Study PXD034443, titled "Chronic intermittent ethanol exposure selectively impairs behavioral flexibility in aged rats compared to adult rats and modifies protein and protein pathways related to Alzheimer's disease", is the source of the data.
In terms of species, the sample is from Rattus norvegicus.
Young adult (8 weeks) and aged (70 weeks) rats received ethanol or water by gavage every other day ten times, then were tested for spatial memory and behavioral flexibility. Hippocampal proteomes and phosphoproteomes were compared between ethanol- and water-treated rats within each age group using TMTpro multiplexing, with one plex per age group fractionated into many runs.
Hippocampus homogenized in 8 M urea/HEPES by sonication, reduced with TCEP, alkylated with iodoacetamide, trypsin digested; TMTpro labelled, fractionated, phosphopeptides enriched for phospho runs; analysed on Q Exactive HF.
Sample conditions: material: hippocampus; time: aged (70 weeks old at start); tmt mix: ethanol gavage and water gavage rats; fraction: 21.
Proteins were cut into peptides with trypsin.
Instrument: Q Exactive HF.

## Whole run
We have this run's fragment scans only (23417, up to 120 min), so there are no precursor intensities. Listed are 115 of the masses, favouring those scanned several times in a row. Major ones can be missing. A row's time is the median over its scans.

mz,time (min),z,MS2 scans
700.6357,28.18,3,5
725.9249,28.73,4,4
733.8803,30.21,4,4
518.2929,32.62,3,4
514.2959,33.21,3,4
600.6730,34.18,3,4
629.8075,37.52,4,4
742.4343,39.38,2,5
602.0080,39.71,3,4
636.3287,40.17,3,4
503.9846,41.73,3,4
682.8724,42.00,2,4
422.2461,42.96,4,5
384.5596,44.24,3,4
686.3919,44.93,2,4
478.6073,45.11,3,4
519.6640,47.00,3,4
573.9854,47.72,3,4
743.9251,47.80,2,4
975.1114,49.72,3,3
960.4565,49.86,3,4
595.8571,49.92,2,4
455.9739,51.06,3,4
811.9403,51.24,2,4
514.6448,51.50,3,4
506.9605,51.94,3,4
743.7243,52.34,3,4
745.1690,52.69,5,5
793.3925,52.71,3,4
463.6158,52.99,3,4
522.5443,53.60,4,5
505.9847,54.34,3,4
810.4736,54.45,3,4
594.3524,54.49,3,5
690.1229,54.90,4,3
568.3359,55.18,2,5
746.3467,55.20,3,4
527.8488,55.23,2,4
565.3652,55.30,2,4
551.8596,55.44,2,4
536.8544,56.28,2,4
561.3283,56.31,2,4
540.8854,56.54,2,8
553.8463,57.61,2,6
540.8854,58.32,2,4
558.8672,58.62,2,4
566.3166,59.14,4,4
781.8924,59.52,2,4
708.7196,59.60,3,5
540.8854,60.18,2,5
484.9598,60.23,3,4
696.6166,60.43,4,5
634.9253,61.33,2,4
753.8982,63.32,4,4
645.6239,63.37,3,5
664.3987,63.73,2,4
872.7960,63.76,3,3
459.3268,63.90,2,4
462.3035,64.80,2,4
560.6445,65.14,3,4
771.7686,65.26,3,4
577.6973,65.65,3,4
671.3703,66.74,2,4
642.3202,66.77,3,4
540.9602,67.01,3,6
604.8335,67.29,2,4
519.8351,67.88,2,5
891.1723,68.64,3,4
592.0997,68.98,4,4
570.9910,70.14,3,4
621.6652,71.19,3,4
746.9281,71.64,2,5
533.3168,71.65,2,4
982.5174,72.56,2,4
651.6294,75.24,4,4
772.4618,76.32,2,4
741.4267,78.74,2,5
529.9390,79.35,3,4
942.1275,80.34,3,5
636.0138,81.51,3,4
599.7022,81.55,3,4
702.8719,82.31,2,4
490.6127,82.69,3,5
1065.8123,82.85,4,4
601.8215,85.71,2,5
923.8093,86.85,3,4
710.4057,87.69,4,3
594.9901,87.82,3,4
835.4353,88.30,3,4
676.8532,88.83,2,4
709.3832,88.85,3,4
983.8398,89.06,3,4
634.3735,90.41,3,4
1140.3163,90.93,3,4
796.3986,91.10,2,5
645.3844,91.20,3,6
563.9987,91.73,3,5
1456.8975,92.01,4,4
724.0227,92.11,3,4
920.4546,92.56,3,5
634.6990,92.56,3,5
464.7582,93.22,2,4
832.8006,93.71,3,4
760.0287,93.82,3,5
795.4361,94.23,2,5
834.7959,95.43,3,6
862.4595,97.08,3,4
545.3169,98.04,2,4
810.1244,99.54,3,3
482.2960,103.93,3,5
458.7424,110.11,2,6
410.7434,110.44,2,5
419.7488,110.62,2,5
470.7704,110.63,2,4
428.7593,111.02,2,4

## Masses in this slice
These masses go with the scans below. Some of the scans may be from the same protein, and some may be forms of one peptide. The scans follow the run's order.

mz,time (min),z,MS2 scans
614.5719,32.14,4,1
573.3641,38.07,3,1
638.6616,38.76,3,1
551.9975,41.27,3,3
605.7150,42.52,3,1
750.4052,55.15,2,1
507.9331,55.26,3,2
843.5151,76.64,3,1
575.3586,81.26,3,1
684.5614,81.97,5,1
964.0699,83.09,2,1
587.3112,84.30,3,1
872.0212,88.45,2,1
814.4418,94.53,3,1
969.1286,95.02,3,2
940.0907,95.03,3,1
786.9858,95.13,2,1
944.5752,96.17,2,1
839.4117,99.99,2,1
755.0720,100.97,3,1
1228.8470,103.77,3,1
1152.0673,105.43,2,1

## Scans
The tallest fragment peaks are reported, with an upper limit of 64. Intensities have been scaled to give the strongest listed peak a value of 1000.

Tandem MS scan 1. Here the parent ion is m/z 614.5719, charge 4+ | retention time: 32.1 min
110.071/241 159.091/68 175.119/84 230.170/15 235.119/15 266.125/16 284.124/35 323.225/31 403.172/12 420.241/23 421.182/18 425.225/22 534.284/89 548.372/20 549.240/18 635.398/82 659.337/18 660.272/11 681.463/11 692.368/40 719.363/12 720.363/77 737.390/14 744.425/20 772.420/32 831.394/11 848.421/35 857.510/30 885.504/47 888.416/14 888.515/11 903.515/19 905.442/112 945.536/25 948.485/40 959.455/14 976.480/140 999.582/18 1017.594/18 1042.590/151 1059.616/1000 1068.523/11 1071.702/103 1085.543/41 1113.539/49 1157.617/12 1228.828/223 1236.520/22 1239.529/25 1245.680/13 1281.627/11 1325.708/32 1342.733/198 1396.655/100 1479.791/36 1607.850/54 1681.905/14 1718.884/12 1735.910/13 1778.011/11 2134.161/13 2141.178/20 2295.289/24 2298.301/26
Peak identities:
110.071 → immonium H
159.091 → immonium W
175.119 → y1+
235.119 → int HP
266.125 → int GAH
284.124 → int PAD
420.241 → b1+
421.182 → int HPAD
425.225 → int PGNR
534.284 → b2+
635.398 → y5+
659.337 → int PGNRPH
692.368 → a3+
720.363 → b3+
831.394 → b4-NH3+
848.421 → b4+
888.416 → b5-NH3+
888.515 → y7-NH3+
905.442 → b5+
945.536 → y8-NH3+
948.485 → a6+
976.480 → b6+
1042.590 → y9-NH3+
1059.616 → y9+
1085.543 → a7+
1113.539 → b7+
1157.617 → y10-NH3+
1245.680 → y11+
1281.627 → b9+
1325.708 → y12-NH3+
1342.733 → y12+
1396.655 → b10+
1479.791 → y13+
1607.850 → y15+
1718.884 → y16-NH3+
1735.910 → y16+
Suggested sequence: (tmtpro)-N(deam)NWQGAHPADPGNRPHLIR - 85%; or (tmtpro)-NN(deam)WQGAHPADPGNRPHLIR - 10%
Too few site-determining ions to place the modification firmly.
Source protein: Myelin basic protein (Mbp, A0A8L2QCF0)

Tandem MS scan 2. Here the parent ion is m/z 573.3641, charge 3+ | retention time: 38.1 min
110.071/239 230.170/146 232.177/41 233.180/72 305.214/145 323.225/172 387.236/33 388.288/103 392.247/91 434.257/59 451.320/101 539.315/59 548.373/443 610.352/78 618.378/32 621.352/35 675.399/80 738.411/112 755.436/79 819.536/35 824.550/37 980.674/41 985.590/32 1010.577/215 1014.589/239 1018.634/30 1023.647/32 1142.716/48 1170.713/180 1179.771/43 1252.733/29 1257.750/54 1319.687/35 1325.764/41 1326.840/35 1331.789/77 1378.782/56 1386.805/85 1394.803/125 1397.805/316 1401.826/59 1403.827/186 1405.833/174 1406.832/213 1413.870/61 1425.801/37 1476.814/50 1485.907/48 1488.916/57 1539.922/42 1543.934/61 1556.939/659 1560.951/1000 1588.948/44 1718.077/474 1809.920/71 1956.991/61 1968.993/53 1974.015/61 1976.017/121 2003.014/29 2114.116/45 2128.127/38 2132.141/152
Peak identities:
305.214 → intact tag
392.247 → b1+
451.320 → y1+
539.315 → b2+
548.373 → y2+
610.352 → b3+
738.411 → b4+
980.674 → y3+
1142.716 → a5+
1170.713 → b5+
1179.771 → y5+
1326.840 → y6+
1718.077 → precursor+
Suggested sequence: (tmtpro)-SFAQK(tmtpro)PK(tmtpro) - 99%
Source protein: Cyclin-G-associated kinase (Gak, P97874)

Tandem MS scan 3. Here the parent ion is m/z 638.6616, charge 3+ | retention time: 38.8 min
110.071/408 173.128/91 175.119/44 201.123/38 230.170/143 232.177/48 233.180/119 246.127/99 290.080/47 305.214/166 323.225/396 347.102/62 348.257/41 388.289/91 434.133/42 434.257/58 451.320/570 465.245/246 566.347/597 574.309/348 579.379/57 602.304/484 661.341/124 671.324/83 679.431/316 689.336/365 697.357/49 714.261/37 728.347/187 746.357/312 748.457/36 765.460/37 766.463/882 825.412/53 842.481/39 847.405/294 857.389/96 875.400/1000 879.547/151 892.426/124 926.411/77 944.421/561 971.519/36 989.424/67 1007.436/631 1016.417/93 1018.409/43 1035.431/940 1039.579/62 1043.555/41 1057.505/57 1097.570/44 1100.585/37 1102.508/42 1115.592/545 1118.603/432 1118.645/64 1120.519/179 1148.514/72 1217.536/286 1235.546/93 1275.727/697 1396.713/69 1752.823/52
Peak identities:
110.071 → immonium H
173.128 → int IS-CO
201.123 → int IS
290.080 → int EC(cam)
305.214 → intact tag
347.102 → int GEC(cam)
434.133 → int SGEC(cam)
451.320 → y1+
465.245 → b1+
566.347 → y2+
574.309 → a2+
602.304 → b2+
661.341 → a3+
671.324 → b3-H2O+
679.431 → y3+
689.336 → b3+
728.347 → b4-H2O+
746.357 → b4+
748.457 → y4-H2O+
766.463 → y4+
847.405 → a5+
857.389 → b5-H2O+
875.400 → b5+
879.547 → y5+
1007.436 → a6+
1035.431 → b6+
1039.579 → y6+
1120.519 → a7+
1148.514 → b7+
1217.536 → b8-H2O+
1235.546 → b8+
Suggested sequence: (tmtpro)-C(cam)HSGEC(cam)ISLDK(tmtpro) - 99%
Source protein: Low-density lipoprotein receptor (Ldlr, P35952)

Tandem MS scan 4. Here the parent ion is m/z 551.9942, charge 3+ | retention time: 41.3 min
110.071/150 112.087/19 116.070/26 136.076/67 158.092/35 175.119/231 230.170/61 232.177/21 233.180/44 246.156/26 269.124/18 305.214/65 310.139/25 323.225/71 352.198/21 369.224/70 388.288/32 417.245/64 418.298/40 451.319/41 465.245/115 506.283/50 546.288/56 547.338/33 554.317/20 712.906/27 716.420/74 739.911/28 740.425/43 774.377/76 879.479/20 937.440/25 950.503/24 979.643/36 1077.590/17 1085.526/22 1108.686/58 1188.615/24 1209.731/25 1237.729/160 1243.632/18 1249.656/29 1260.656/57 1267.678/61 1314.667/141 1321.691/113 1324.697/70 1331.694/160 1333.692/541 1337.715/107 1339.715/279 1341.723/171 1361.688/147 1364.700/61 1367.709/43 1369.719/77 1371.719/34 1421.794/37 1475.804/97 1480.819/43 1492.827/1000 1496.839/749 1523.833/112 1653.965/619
Peak identities:
112.087 → immonium R-NH3
158.092 → y1-NH3+
175.119 → y1+
305.214 → intact tag
417.245 → y3+
418.298 → b1+
546.288 → y4+
547.338 → b2+
554.317 → y6++
740.425 → b7++
979.643 → b3+
1108.686 → b4+
1209.731 → a5+
1237.729 → b5+
1653.965 → precursor+
Suggested sequence: (tmtpro)-LEK(tmtpro)EELER - 90%
Source protein: TGF-beta activated kinase 1 (MAP3K7) binding protein 3 (Tab3, A0A8I6ABN5)
Probable co-eluting peptide: (tmtpro)-C(cam)PPDYPIHPPR, 3+, precursor 551.62. Ions: y3+ 369.224, y4+ 506.283, y6+ 716.420, b4+ 774.377, y7+ 879.479, b5+ 937.440, y10+ 1188.615

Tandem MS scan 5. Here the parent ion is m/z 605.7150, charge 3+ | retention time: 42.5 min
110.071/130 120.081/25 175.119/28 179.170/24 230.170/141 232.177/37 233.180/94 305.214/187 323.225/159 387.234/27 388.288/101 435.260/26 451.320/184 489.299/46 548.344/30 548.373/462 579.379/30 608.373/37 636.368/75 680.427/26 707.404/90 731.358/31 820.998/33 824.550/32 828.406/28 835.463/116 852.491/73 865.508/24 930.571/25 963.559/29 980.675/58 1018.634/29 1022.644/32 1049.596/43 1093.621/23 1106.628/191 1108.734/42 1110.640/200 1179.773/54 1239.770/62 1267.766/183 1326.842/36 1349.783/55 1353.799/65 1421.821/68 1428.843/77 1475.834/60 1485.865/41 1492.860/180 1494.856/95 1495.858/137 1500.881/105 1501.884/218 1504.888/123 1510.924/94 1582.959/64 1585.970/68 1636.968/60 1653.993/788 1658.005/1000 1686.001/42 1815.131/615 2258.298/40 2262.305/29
Against scan 2, this peptide measures about 97.05 Da heavier. The peaks in common include scan 2's y1+, y2+, y3+, y5+ and y6+. Shifted by that mass: that scan's b1+ to 489.299 (b2+ here), b2+ to 636.368 (b3+ here), b3+ to 707.404 (b4+ here), b4+ to 835.463 (b5+ here), b5+ to 1267.766 (b6+ here).
Peak identities:
120.081 → immonium F
305.214 → intact tag
451.320 → y1+
489.299 → b2+
548.373 → y2+
608.373 → a3+
636.368 → b3+
707.404 → b4+
835.463 → b5+
980.675 → y3+
1108.734 → y4+
1179.773 → y5+
1239.770 → a6+
1267.766 → b6+
1326.842 → y6+
1815.131 → precursor+
Suggested sequence: (tmtpro)-PSFAQK(tmtpro)PK(tmtpro) - 99%
Source protein: Cyclin-G-associated kinase (Gak, P97874)

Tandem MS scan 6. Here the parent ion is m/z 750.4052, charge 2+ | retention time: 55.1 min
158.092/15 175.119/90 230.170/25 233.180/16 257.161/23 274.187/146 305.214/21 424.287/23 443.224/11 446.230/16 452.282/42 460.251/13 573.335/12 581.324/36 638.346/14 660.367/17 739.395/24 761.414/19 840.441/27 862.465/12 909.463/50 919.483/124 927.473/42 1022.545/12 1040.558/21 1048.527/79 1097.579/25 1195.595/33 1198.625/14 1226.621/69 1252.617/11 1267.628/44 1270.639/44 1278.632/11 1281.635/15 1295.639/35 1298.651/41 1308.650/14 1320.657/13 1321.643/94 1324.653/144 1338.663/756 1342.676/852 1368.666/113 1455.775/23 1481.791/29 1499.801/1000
Peak identities:
158.092 → y1-NH3+
175.119 → y1+
257.161 → y2-NH3+
274.187 → y2+
305.214 → intact tag
424.287 → a1+
443.224 → y4-NH3+
452.282 → b1+
460.251 → y4+
573.335 → y5+
581.324 → b2+
638.346 → b3+
660.367 → y6+
739.395 → b4+
761.414 → y7+
840.441 → b5+
862.465 → y8+
909.463 → b6-H2O+
919.483 → y9+
927.473 → b6+
1022.545 → b7-H2O+
1040.558 → b7+
1048.527 → y10+
1097.579 → b8+
1198.625 → a9+
1226.621 → b9+
1499.801 → precursor+
Suggested sequence: (tmtpro)-FEGTTSLGEVR - 99%
Source protein: Similar to Vacuolar protein sorting 26 homolog (VPS26 protein homolog), isoform CRA_a (Vps26b, M0R4K2)

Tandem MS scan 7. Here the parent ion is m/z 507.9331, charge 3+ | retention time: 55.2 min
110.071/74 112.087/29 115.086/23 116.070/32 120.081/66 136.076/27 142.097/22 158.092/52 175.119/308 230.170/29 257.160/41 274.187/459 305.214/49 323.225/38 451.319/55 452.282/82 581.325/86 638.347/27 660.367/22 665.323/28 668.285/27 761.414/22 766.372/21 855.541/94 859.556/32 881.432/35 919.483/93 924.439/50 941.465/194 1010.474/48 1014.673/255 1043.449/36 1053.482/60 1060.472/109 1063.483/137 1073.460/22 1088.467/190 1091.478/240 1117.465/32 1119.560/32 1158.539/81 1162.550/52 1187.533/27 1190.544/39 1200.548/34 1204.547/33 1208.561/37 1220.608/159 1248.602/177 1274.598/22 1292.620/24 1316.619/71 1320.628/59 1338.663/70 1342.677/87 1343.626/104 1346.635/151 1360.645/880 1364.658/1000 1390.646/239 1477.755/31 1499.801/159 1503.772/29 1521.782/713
Peak identities: nothing assigned
Suggested sequence: unknown

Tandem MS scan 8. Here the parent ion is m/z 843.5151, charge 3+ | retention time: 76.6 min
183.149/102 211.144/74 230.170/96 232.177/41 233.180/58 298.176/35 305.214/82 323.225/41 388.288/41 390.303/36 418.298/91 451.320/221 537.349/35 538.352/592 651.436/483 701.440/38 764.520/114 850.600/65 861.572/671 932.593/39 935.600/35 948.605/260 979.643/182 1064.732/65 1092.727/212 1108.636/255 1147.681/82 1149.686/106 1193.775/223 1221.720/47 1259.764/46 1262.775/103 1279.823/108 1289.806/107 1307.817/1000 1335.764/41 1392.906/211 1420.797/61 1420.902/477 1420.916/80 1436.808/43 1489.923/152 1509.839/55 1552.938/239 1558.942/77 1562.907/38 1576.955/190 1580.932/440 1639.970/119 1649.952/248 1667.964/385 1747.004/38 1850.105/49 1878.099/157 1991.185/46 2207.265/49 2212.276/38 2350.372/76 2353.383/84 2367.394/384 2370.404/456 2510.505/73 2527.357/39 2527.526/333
Peak identities:
183.149 → int PI-CO
211.144 → int PI
298.176 → int SPI
305.214 → intact tag
390.303 → a1+
418.298 → b1+
451.320 → y1+
538.352 → y2+
651.436 → y3+
764.520 → y4+
850.600 → b2+
861.572 → y5+
948.605 → y6+
979.643 → b3+
1064.732 → a4+
1092.727 → b4+
1108.636 → y7+
1193.775 → b5+
1221.720 → y8+
1279.823 → a6+
1289.806 → b6-H2O+
1307.817 → b6+
1335.764 → y9+
1392.906 → a7+
1420.902 → b7+
1436.808 → y10+
1552.938 → a8+
1580.932 → b8+
1639.970 → a9+
1649.952 → b9-H2O+
1667.964 → b9+
1747.004 → b10-H2O+
1850.105 → a11+
1878.099 → b11+
1991.185 → b12+
Suggested sequence: (tmtpro)-IK(tmtpro)ELTNIC(cam)SPIISK(tmtpro) - 99%
Source protein: Heat shock 70 kDa protein 4 (Hspa4, O88600)

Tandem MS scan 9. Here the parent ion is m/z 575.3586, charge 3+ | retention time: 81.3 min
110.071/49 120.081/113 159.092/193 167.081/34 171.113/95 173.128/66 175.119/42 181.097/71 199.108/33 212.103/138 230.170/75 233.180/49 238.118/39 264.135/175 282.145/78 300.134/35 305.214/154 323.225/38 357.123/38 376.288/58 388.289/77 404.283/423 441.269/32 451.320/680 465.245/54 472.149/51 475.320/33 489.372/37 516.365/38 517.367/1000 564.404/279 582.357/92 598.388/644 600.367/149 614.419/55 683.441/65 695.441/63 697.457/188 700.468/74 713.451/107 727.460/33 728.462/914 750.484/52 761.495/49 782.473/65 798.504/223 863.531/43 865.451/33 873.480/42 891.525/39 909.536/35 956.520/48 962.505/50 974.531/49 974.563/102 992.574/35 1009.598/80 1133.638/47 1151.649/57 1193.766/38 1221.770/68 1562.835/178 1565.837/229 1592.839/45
Peak identities:
120.081 → immonium F
171.113 → int PT-CO
181.097 → int PT-H2O
199.108 → int PT
212.103 → int PN
305.214 → intact tag
376.288 → a1+
404.283 → b1+
451.320 → y1+
489.372 → a2+
517.367 → b2+
598.388 → y2+
614.419 → b3+
697.457 → y3+
700.468 → a4+
728.462 → b4+
798.504 → y4+
909.536 → b6-NH3+
1009.598 → b7-H2O+
Suggested sequence: (tmtpro)-VIPNPTTVFK(tmtpro) - 99%
Source protein: TGF-beta activated kinase 1 (MAP3K7) binding protein 3 (Tab3, A0A8I6ABN5)

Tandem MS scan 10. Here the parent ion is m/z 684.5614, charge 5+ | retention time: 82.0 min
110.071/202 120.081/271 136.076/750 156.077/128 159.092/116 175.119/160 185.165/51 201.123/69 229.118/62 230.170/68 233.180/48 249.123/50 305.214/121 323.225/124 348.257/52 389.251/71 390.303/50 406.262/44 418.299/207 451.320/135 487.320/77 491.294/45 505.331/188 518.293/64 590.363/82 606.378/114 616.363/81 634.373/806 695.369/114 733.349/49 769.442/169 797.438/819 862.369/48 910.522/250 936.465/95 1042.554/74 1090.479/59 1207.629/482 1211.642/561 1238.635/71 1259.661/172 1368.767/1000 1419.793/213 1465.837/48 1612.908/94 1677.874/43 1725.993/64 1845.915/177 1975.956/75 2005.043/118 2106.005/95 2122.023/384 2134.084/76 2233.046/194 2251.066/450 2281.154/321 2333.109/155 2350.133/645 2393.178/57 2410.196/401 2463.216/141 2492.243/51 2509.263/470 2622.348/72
Peak identities:
120.081 → immonium F
136.076 → immonium Y
159.092 → immonium W
175.119 → y1+
201.123 → int VE-CO
229.118 → int VE
305.214 → intact tag
389.251 → y3+
390.303 → a1+
418.299 → b1+
487.320 → b2-H2O+
505.331 → b2+
518.293 → y4+
606.378 → a3+
616.363 → b3-H2O+
634.373 → b3+
769.442 → a4+
797.438 → b4+
910.522 → b5+
1419.793 → y9+
1677.874 → y11+
2005.043 → y14+
2134.084 → y15+
2281.154 → y16+
2393.178 → y17-NH3+
2410.196 → y17+
2492.243 → y18-NH3+
2509.263 → y18+
2622.348 → y19+
Suggested sequence: (tmtpro)-ISEYIVEFEGNREEPGK(tmtpro)WEELTR - 99%
Source protein: Neural cell adhesion molecule L1-like protein (Chl1, M0RC17)

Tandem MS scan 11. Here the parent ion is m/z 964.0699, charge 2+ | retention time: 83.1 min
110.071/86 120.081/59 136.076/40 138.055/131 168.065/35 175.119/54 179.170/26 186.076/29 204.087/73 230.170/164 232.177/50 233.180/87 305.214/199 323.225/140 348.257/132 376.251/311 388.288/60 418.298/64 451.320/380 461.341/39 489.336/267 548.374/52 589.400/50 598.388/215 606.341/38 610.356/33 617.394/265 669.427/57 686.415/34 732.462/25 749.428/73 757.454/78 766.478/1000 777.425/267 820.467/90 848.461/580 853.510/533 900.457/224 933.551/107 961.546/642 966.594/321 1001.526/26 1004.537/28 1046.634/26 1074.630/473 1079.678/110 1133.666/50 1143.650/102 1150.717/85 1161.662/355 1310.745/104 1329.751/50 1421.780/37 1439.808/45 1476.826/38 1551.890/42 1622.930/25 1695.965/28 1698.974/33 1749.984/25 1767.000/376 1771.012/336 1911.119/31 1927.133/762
Peak identities:
120.081 → immonium F
305.214 → intact tag
348.257 → a1+
376.251 → b1+
451.320 → y1+
461.341 → a2+
489.336 → b2+
589.400 → a3+
598.388 → y2+
617.394 → b3+
669.427 → y3+
749.428 → a4+
766.478 → y4+
777.425 → b4+
820.467 → a5+
848.461 → b5+
853.510 → y5+
933.551 → a6+
961.546 → b6+
966.594 → y6+
1046.634 → a7+
1074.630 → b7+
1079.678 → y7+
1133.666 → a8+
1143.650 → b8-H2O+
1150.717 → y8+
1161.662 → b8+
1310.745 → y9+
1329.751 → b10+
1421.780 → y10-NH3+
1476.826 → b11+
1551.890 → y11+
1927.133 → precursor+
Suggested sequence: (tmtpro)-ALQC(cam)AILSPAFK(tmtpro) - 99%
Source protein: Heat shock 70 kDa protein 4 (Hspa4, O88600) (or a close relative)

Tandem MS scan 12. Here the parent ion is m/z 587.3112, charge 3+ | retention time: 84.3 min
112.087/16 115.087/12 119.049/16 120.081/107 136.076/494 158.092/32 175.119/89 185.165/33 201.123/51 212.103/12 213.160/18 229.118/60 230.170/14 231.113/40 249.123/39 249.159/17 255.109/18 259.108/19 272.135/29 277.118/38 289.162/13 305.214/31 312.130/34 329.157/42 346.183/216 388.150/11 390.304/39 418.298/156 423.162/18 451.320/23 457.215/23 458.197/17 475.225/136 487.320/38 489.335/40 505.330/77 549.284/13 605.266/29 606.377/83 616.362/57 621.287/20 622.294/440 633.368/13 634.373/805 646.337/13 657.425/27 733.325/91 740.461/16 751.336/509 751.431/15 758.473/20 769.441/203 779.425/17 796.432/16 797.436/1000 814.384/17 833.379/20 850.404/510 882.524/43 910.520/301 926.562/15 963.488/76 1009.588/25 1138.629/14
Against scan 10, the neutral mass is about 1658.86 Da lighter. The peaks in common include that scan's b1+, b2+, b3+, b4+, b5+ and y1+. Moved by the same mass: that scan's y14+ to 346.183 (y3+ here), y15+ to 475.225 (y4+ here), y16+ to 622.294 (y5+ here), y17+ to 751.336 (y6+ here), y18+ to 850.404 (y7+ here).
Peak identities:
112.087 → immonium R-NH3
120.081 → immonium F
136.076 → immonium Y
158.092 → y1-NH3+
175.119 → y1+
185.165 → int IV-CO
201.123 → int VE-CO
213.160 → int IV
229.118 → int VE
249.123 → int EF-CO
259.108 → int EF-H2O
272.135 → y2-NH3+
277.118 → int EF
289.162 → y2+
305.214 → intact tag
329.157 → y3-NH3+
346.183 → y3+
390.304 → a1+
418.298 → b1+
457.215 → y4-H2O+
458.197 → y4-NH3+
475.225 → y4+
487.320 → b2-H2O+
505.330 → b2+
605.266 → y5-NH3+
606.377 → a3+
616.362 → b3-H2O+
622.294 → y5+
634.373 → b3+
733.325 → y6-H2O+
751.336 → y6+
769.441 → a4+
779.425 → b4-H2O+
797.436 → b4+
833.379 → y7-NH3+
850.404 → y7+
882.524 → a5+
910.520 → b5+
963.488 → y8+
1009.588 → b6+
1138.629 → b7+
Suggested sequence: (tmtpro)-ISEYIVEFEGNR - 99%
Source protein: Neural cell adhesion molecule L1-like protein (Chl1, M0RC17)

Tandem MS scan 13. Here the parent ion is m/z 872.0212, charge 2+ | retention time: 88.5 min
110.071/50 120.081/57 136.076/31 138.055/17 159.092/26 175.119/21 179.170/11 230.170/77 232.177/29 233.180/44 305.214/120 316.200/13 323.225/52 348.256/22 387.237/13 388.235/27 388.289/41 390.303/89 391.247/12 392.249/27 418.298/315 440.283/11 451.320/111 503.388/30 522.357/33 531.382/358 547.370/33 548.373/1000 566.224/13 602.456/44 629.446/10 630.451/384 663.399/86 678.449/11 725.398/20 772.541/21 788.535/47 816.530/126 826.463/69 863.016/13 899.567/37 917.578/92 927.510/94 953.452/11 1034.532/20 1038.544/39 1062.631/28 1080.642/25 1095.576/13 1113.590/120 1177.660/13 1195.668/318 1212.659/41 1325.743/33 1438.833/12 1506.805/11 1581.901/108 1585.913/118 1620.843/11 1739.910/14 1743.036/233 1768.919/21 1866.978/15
Peak identities:
136.076 → immonium Y
159.092 → immonium W
305.214 → intact tag
390.303 → a1+
418.298 → b1+
451.320 → y1+
503.388 → a2+
531.382 → b2+
548.373 → y2+
566.224 → int WTYD
602.456 → a3+
630.451 → b3+
663.399 → y3+
788.535 → a4+
816.530 → b4+
826.463 → y4+
863.016 → precursor-H2O++
899.567 → b5-H2O+
917.578 → b5+
927.510 → y5+
1062.631 → b6-H2O+
1080.642 → b6+
1095.576 → y6-H2O+
1113.590 → y6+
1177.660 → b7-H2O+
1195.668 → b7+
1212.659 → y7+
1325.743 → y8+
1743.036 → precursor+
Suggested sequence: (tmtpro)-LLVWTYDPK(tmtpro) - 99%
Source protein: Tubulin gamma complex component 3 (Tubgcp3, A0A8I6GLP6)

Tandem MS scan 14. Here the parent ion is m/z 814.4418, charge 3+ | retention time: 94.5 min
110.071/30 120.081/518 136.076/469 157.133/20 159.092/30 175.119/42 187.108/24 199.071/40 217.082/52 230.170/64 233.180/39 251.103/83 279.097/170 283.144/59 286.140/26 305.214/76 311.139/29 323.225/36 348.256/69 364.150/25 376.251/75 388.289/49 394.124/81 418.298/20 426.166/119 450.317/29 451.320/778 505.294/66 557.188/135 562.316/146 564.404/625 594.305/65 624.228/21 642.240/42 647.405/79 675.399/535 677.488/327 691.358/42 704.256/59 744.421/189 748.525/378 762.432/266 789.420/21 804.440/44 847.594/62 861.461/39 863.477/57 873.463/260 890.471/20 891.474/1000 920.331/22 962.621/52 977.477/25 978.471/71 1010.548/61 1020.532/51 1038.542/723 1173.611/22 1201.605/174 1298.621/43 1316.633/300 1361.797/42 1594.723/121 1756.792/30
Peak identities:
120.081 → immonium F
136.076 → immonium Y
199.071 → int SE-H2O
217.082 → int SE
251.103 → int YD-CO
279.097 → int YD
283.144 → int FY-CO
286.140 → int DVA
305.214 → intact tag
311.139 → int FY
348.256 → a1+
364.150 → int SEF
376.251 → b1+
394.124 → int DYD
426.166 → int FYD
451.320 → y1+
505.294 → b2+
557.188 → int YDYD
562.316 → b3+
564.404 → y2+
647.405 → a4+
675.399 → b4+
677.488 → y3+
744.421 → b5-H2O+
748.525 → y4+
762.432 → b5+
847.594 → y5+
863.477 → a6+
873.463 → b6-H2O+
891.474 → b6+
962.621 → y6+
1010.548 → a7+
1020.532 → b7-H2O+
1038.542 → b7+
1173.611 → a8+
1201.605 → b8+
1298.621 → b9-H2O+
1316.633 → b9+
1594.723 → b11+
Suggested sequence: (tmtpro)-AEGISEFYDYDVALIK(tmtpro) - 99%
Source protein: Complement C2 (Q7TP05)
Probable co-eluting peptide: (tmtpro)-SSDPLGDTASNLGSAVDELMR, 3+, precursor 813.74. Ions: y1+ 175.119, b3+ 594.305, b4+ 691.358, b5+ 804.440, b6+ 861.461, y9+ 977.477

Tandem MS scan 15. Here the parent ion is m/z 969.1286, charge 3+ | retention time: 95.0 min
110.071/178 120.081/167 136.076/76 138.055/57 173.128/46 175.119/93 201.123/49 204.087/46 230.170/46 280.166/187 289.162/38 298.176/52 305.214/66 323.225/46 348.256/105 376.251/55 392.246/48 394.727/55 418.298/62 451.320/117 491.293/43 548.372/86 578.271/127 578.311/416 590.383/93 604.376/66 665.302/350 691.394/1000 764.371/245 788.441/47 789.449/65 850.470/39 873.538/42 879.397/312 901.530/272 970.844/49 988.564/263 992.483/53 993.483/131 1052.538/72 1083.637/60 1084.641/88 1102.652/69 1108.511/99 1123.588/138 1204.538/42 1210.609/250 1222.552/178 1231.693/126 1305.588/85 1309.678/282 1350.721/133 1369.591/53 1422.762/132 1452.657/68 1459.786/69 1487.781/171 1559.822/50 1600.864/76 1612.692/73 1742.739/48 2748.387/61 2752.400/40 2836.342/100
Peak identities:
120.081 → immonium F
173.128 → int LS-CO
175.119 → y1+
201.123 → int LS
280.166 → int PLS-H2O
289.162 → y2+
298.176 → int PLS
305.214 → intact tag
348.256 → a1+
376.251 → b1+
578.271 → y5+
578.311 → b3+
665.302 → y6+
691.394 → b4+
764.371 → y7+
788.441 → b5+
873.538 → a6+
879.397 → y8+
901.530 → b6+
988.564 → b7+
992.483 → y9+
1083.637 → b8-H2O+
Suggested sequence: (tmtpro)-ASDLPLSIEC(cam)FM(ox)NDIDVSGTMNR - 99%
Source protein: Heat shock 70 kDa protein 4 (Hspa4, O88600)

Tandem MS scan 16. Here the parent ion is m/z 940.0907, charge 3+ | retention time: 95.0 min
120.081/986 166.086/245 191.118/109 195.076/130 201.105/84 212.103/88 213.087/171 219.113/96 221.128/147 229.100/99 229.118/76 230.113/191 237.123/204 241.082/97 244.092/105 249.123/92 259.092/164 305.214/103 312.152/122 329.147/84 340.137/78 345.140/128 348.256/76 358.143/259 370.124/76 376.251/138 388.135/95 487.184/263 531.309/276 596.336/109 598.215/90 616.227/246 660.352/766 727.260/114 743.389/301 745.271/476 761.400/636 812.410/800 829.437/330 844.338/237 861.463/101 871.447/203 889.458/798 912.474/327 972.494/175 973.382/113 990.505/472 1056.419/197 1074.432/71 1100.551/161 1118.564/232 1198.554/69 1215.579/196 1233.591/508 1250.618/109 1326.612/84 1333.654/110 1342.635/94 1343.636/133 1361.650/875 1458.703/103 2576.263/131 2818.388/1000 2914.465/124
Peak identities:
120.081 → immonium F
166.086 → y1+
201.105 → int PM-CO
212.103 → int TQ-H2O
219.113 → y2-H2O+
221.128 → int TF-CO
229.100 → int PM
229.118 → int EV
230.113 → int TQ
237.123 → y2+
241.082 → int EE-H2O
244.092 → int QD
249.123 → int TF
259.092 → int EE
305.214 → intact tag
345.140 → int TQD
358.143 → int PME
370.124 → int EEE-H2O
388.135 → int EEE
487.184 → int PMEE
531.309 → b2+
616.227 → int PMEEE
660.352 → b3+
743.389 → b4-H2O+
745.271 → int PMEEEE
761.400 → b4+
861.463 → a5+
871.447 → b5-H2O+
889.458 → b5+
972.494 → b6-H2O+
990.505 → b6+
1100.551 → b7-H2O+
1118.564 → b7+
1215.579 → b8-H2O+
1233.591 → b8+
1333.654 → a9+
1343.636 → b9-H2O+
1361.650 → b9+
1458.703 → b10+
Suggested sequence: (tmtpro)-PEETQTQDQPMEEEEVETFAF - 95%
Source protein: Heat shock protein HSP 90-alpha (Hsp90aa1, P82995)

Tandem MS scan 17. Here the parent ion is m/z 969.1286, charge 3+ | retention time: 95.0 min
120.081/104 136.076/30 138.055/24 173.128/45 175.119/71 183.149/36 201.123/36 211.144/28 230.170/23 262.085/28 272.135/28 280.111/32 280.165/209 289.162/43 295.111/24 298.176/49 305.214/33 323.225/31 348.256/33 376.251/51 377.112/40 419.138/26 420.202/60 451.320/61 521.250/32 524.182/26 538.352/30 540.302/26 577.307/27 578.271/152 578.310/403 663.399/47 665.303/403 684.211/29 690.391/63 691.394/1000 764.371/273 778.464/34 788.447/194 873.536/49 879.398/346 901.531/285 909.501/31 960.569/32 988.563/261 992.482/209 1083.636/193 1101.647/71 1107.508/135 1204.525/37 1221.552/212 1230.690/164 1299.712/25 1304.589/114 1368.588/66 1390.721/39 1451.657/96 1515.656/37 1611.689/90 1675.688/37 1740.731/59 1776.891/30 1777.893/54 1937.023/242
Same precursor as scan 15 and at about the same time. Recurring here: that scan's b7+, y1+, y2+, y5+, y6+, y7+, y8+ and y9+.
Peak identities:
120.081 → immonium F
173.128 → int LS-CO
175.119 → y1+
183.149 → int LP-CO
201.123 → int LS
211.144 → int LP
262.085 → int M(ox)N
272.135 → y2-NH3+
280.165 → int PLS-H2O
289.162 → y2+
295.111 → int FM(ox)
298.176 → int PLS
305.214 → intact tag
348.256 → a1+
376.251 → b1+
377.112 → int M(ox)ND
420.202 → y3+
521.250 → y4+
524.182 → int FM(ox)ND
540.302 → int PLSIE
578.271 → y5+
578.310 → b3+
663.399 → a4+
665.303 → y6+
691.394 → b4+
764.371 → y7+
788.447 → b5+
873.536 → a6+
879.398 → y8+
901.531 → b6+
960.569 → a7+
988.563 → b7+
992.482 → y9+
1083.636 → b8-H2O+
1101.647 → b8+
1107.508 → y10+
1204.525 → y11-NH3+
1221.552 → y11+
1230.690 → b9+
1304.589 → y12-CH4SO+
1368.588 → y12+
1390.721 → b10+
1451.657 → y13-CH4SO+
1515.656 → y13+
1611.689 → y14-CH4SO+
1675.688 → y14+
1740.731 → y15-CH4SO+
Suggested sequence: (tmtpro)-ASDLPLSIEC(cam)FM(ox)NDIDVSGTMNR - 99%
Source protein: Heat shock 70 kDa protein 4 (Hspa4, O88600)

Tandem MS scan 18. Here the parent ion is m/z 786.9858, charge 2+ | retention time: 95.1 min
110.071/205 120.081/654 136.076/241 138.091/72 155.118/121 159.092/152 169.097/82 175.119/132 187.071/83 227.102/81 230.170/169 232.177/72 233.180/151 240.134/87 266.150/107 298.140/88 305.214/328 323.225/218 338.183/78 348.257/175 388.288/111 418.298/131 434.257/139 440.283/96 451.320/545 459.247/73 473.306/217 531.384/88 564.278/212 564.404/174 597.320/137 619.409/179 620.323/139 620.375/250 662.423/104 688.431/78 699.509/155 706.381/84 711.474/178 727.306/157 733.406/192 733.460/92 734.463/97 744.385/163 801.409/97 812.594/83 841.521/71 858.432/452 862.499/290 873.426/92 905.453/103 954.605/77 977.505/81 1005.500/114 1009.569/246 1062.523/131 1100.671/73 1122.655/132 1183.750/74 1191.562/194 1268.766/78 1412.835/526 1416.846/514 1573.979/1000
Peak identities:
120.081 → immonium F
305.214 → intact tag
451.320 → y1+
473.306 → b2+
564.404 → y2+
620.375 → b3+
711.474 → y3+
733.460 → b4+
862.499 → b5+
1009.569 → b6+
1100.671 → y6+
1122.655 → b7+
Suggested sequence: (tmtpro)-PAFLEFLK(tmtpro) - 99%
Source protein: Rho guanine nucleotide exchange factor 10 (Arhgef10, A6IWD5)

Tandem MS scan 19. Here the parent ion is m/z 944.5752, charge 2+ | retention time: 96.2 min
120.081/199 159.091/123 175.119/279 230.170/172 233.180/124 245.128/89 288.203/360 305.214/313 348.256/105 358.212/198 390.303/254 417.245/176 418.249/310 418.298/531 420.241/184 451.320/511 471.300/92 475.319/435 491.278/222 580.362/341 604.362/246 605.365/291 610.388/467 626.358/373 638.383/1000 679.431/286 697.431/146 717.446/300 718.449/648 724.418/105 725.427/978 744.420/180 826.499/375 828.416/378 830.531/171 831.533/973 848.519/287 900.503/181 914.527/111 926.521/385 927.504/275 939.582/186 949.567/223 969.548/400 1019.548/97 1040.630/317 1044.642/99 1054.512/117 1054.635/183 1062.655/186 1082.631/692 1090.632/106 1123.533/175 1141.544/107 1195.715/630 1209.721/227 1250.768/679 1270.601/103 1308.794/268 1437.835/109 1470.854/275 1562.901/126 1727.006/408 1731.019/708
Peak identities:
120.081 → immonium F
305.214 → intact tag
390.303 → a1+
418.298 → b1+
451.320 → y1+
475.319 → b2+
580.362 → y2+
610.388 → a3+
638.383 → b3+
679.431 → y3+
826.499 → y4+
848.519 → b5+
939.582 → y5+
949.567 → b6+
1040.630 → y6+
1044.642 → b7-H2O+
1062.655 → b7+
1209.721 → b8+
1250.768 → y8+
1308.794 → b9+
1437.835 → b10+
1470.854 → y10+
Suggested sequence: (tmtpro)-IGYPITLFVEK(tmtpro) - 99%
Source protein: Heat shock protein HSP 90-alpha (Hsp90aa1, P82995)

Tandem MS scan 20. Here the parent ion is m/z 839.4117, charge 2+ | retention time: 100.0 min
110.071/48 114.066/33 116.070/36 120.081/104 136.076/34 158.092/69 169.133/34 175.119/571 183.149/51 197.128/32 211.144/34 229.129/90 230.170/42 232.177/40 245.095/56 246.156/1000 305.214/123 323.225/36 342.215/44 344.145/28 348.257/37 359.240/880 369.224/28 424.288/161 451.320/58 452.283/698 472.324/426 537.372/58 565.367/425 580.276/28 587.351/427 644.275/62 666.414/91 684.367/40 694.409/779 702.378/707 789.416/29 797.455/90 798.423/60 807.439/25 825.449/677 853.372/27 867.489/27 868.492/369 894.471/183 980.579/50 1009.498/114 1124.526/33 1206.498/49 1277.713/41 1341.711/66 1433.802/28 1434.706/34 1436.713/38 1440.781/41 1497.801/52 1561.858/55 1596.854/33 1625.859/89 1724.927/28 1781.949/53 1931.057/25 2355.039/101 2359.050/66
Peak identities:
120.081 → immonium F
158.092 → y1-NH3+
175.119 → y1+
229.129 → y2-NH3+
246.156 → y2+
305.214 → intact tag
342.215 → y3-NH3+
344.145 → int DDL
359.240 → y3+
424.288 → a1+
452.283 → b1+
472.324 → y4+
537.372 → a2+
565.367 → b2+
587.351 → y5+
666.414 → a3+
684.367 → y6-H2O+
694.409 → b3+
702.378 → y6+
797.455 → a4+
807.439 → b4-H2O+
825.449 → b4+
853.372 → y7+
1206.498 → b7+
Suggested sequence: (tmtpro)-FLEMC(triox)DDLLAR - 90%
Source protein: Heat shock 70 kDa protein 4 (Hspa4, O88600)

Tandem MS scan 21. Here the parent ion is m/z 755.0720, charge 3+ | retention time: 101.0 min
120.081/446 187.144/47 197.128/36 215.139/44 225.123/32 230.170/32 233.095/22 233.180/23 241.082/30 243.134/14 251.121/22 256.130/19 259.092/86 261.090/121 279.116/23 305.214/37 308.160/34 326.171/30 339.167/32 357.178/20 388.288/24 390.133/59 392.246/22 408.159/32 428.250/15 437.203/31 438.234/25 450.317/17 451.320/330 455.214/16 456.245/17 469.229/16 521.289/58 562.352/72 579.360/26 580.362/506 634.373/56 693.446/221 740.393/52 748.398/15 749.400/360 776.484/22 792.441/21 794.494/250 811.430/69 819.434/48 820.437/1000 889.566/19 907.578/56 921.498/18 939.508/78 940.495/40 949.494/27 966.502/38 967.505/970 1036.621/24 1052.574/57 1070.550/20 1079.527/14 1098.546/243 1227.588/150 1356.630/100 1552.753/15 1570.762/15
Peak identities:
120.081 → immonium F
187.144 → int LT-CO
197.128 → int LT-H2O
215.139 → int LT
225.123 → int EL-H2O
233.095 → int ME-CO
241.082 → int EE-H2O
243.134 → int EL
251.121 → int FM-CO
259.092 → int EE
261.090 → int ME
279.116 → int FM
305.214 → intact tag
390.133 → int MEE
392.246 → b1+
408.159 → int FME
451.320 → y1+
521.289 → b2+
562.352 → y2-H2O+
580.362 → y2+
634.373 → b3+
693.446 → y3+
749.400 → b4+
776.484 → y4-H2O+
792.441 → a5+
794.494 → y4+
820.437 → b5+
889.566 → y5-H2O+
907.578 → y5+
939.508 → a6+
949.494 → b6-H2O+
967.505 → b6+
1036.621 → y6+
1070.550 → a7+
1098.546 → b7+
1227.588 → b8+
1356.630 → b9+
1552.753 → b11-H2O+
1570.762 → b11+
Suggested sequence: (tmtpro)-SELDAFMEELTLEK(tmtpro) - 99%
Source protein: Zinc finger protein 483 (Zfp483, A6KDV6)

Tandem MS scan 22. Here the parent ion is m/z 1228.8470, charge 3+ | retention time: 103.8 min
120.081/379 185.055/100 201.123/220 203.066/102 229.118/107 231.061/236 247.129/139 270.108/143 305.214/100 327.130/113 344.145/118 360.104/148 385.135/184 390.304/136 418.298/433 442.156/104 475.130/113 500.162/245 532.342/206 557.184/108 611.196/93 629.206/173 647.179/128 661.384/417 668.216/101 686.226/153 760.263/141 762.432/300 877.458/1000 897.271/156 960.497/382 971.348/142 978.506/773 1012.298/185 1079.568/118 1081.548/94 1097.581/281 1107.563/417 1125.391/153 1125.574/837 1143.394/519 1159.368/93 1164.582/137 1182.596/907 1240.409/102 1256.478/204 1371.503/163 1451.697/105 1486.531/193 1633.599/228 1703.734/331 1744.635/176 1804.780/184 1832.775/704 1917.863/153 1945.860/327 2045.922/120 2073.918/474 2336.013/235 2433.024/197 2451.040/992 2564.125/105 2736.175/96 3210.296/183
Peak identities:
120.081 → immonium F
203.066 → int DD-CO
229.118 → y2-H2O+
231.061 → int DD
247.129 → y2+
270.108 → int PGD
305.214 → intact tag
327.130 → int GPGD
344.145 → y3-H2O+
360.104 → int DDE
390.304 → a1+
418.298 → b1+
475.130 → int DDDE
532.342 → b2+
661.384 → b3+
762.432 → b4+
877.458 → b5+
960.497 → b6-H2O+
978.506 → b6+
1097.581 → a7+
1107.563 → b7-H2O+
1125.574 → b7+
1164.582 → b8-H2O+
1182.596 → b8+
1451.697 → b11+
1703.734 → b13+
1804.780 → a14+
1832.775 → b14+
1917.863 → a15+
1945.860 → b15+
2045.922 → a16+
2073.918 → b16+
2336.013 → b18+
2433.024 → b19-H2O+
2451.040 → b19+
2564.125 → b20+
2736.175 → b22+
3210.296 → b26+
Suggested sequence: (tmtpro)-INETDTFGPGDDDEIQFDDIGDDDEDIDDI, carrying a sodium ion in place of a proton (+21.982 Da) at an undetermined site - 90%
Source protein: Eukaryotic translation initiation factor 1A (Eif1a, Q6VV72)

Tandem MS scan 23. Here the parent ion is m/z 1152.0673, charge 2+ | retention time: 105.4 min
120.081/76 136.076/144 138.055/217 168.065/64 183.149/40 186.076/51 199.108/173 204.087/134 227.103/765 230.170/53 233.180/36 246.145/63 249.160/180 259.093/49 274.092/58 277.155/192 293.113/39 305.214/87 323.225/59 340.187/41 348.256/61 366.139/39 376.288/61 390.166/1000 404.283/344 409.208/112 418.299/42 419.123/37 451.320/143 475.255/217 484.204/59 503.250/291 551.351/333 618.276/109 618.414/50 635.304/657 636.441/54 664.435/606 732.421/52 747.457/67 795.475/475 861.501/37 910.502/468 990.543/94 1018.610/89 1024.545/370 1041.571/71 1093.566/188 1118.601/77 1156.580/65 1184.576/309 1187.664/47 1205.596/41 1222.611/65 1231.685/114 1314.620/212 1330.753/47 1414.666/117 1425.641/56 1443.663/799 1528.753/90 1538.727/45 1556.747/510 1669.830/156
Peak identities:
120.081 → immonium F
136.076 → immonium Y
246.145 → y2+
305.214 → intact tag
340.187 → int IPE
376.288 → a1+
390.166 → int PEY
404.283 → b1+
409.208 → y3+
419.123 → int C(cam)EE
503.250 → int IPEY
551.351 → b2+
618.276 → y5-NH3+
635.304 → y5+
636.441 → a3+
664.435 → b3+
795.475 → b4+
910.502 → b5+
1024.545 → b6+
1156.580 → a7+
1184.576 → b7+
1425.641 → b9-NH3+
1538.727 → b10-NH3+
Suggested sequence: (tmtpro)-VFIMDNC(cam)EELIPEYLN - 99%
Source protein: Heat shock protein HSP 90-alpha (Hsp90aa1, P82995)

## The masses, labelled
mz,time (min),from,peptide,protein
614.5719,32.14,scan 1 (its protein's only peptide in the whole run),(tmtpro)-N(deam)NWQGAHPADPGNRPHLIR (site uncertain),Mbp (rests on one peptide)
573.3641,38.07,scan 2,(tmtpro)-SFAQK(tmtpro)PK(tmtpro),Gak
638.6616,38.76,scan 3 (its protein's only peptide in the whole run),(tmtpro)-C(cam)HSGEC(cam)ISLDK(tmtpro),Ldlr (rests on one peptide)
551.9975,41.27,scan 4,(tmtpro)-LEK(tmtpro)EELER,Tab3
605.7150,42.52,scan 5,(tmtpro)-PSFAQK(tmtpro)PK(tmtpro),Gak
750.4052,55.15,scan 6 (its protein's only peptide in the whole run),(tmtpro)-FEGTTSLGEVR,Vps26b (rests on one peptide)
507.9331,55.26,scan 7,unknown,-
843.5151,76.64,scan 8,(tmtpro)-IK(tmtpro)ELTNIC(cam)SPIISK(tmtpro),Hspa4
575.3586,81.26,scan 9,(tmtpro)-VIPNPTTVFK(tmtpro),Tab3
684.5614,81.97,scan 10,(tmtpro)-ISEYIVEFEGNREEPGK(tmtpro)WEELTR,Chl1
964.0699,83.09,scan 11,(tmtpro)-ALQC(cam)AILSPAFK(tmtpro),Hspa4 (or a close relative)
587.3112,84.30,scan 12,(tmtpro)-ISEYIVEFEGNR,Chl1
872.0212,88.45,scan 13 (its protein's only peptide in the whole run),(tmtpro)-LLVWTYDPK(tmtpro),Tubgcp3 (rests on one peptide)
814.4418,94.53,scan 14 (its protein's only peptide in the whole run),(tmtpro)-AEGISEFYDYDVALIK(tmtpro),Complement C2 (Q7TP05) (rests on one peptide)
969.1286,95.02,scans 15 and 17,(tmtpro)-ASDLPLSIEC(cam)FM(ox)NDIDVSGTMNR,Hspa4
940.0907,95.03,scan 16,(tmtpro)-PEETQTQDQPMEEEEVETFAF,Hsp90aa1
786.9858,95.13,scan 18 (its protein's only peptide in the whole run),(tmtpro)-PAFLEFLK(tmtpro),Arhgef10 (rests on one peptide)
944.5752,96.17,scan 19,(tmtpro)-IGYPITLFVEK(tmtpro),Hsp90aa1
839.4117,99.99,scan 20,(tmtpro)-FLEMC(triox)DDLLAR,Hspa4
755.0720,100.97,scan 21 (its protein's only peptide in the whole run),(tmtpro)-SELDAFMEELTLEK(tmtpro),Zfp483 (rests on one peptide)
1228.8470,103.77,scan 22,"(tmtpro)-INETDTFGPGDDDEIQFDDIGDDDEDIDDI and a sodium ion in place of a proton (+21.982 Da), position not fixed by the fragments",Eif1a
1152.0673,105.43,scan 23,(tmtpro)-VFIMDNC(cam)EELIPEYLN,Hsp90aa1

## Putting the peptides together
- Scans 2 and 5: 2 peptides of Cyclin-G-associated kinase (Gak, P97874). These scans cover residues 1162-1169 of its 1305 residues.
- Scans 4 and 9: 2 peptides of TGF-beta activated kinase 1 (MAP3K7) binding protein 3 (Tab3, A0A8I6ABN5). These scans cover residues 460-469 and 548-555 of its 725 residues.
- Scans 8, 11, 15, 17 and 20: 4 peptides of Heat shock 70 kDa protein 4 (Hspa4, O88600). These scans cover residues 281-303, 306-316, 377-388 and 772-785 of its 840 residues. 1 of the peptides could also come from a close relative.
- Scans 10 and 12: 2 peptides of Neural cell adhesion molecule L1-like protein (Chl1, M0RC17). These scans cover residues 657-679 of its 1224 residues.
- Scans 16, 19 and 23: 3 peptides of Heat shock protein HSP 90-alpha (Hsp90aa1, P82995). These scans cover residues 2-22, 214-224 and 369-384 of its 733 residues.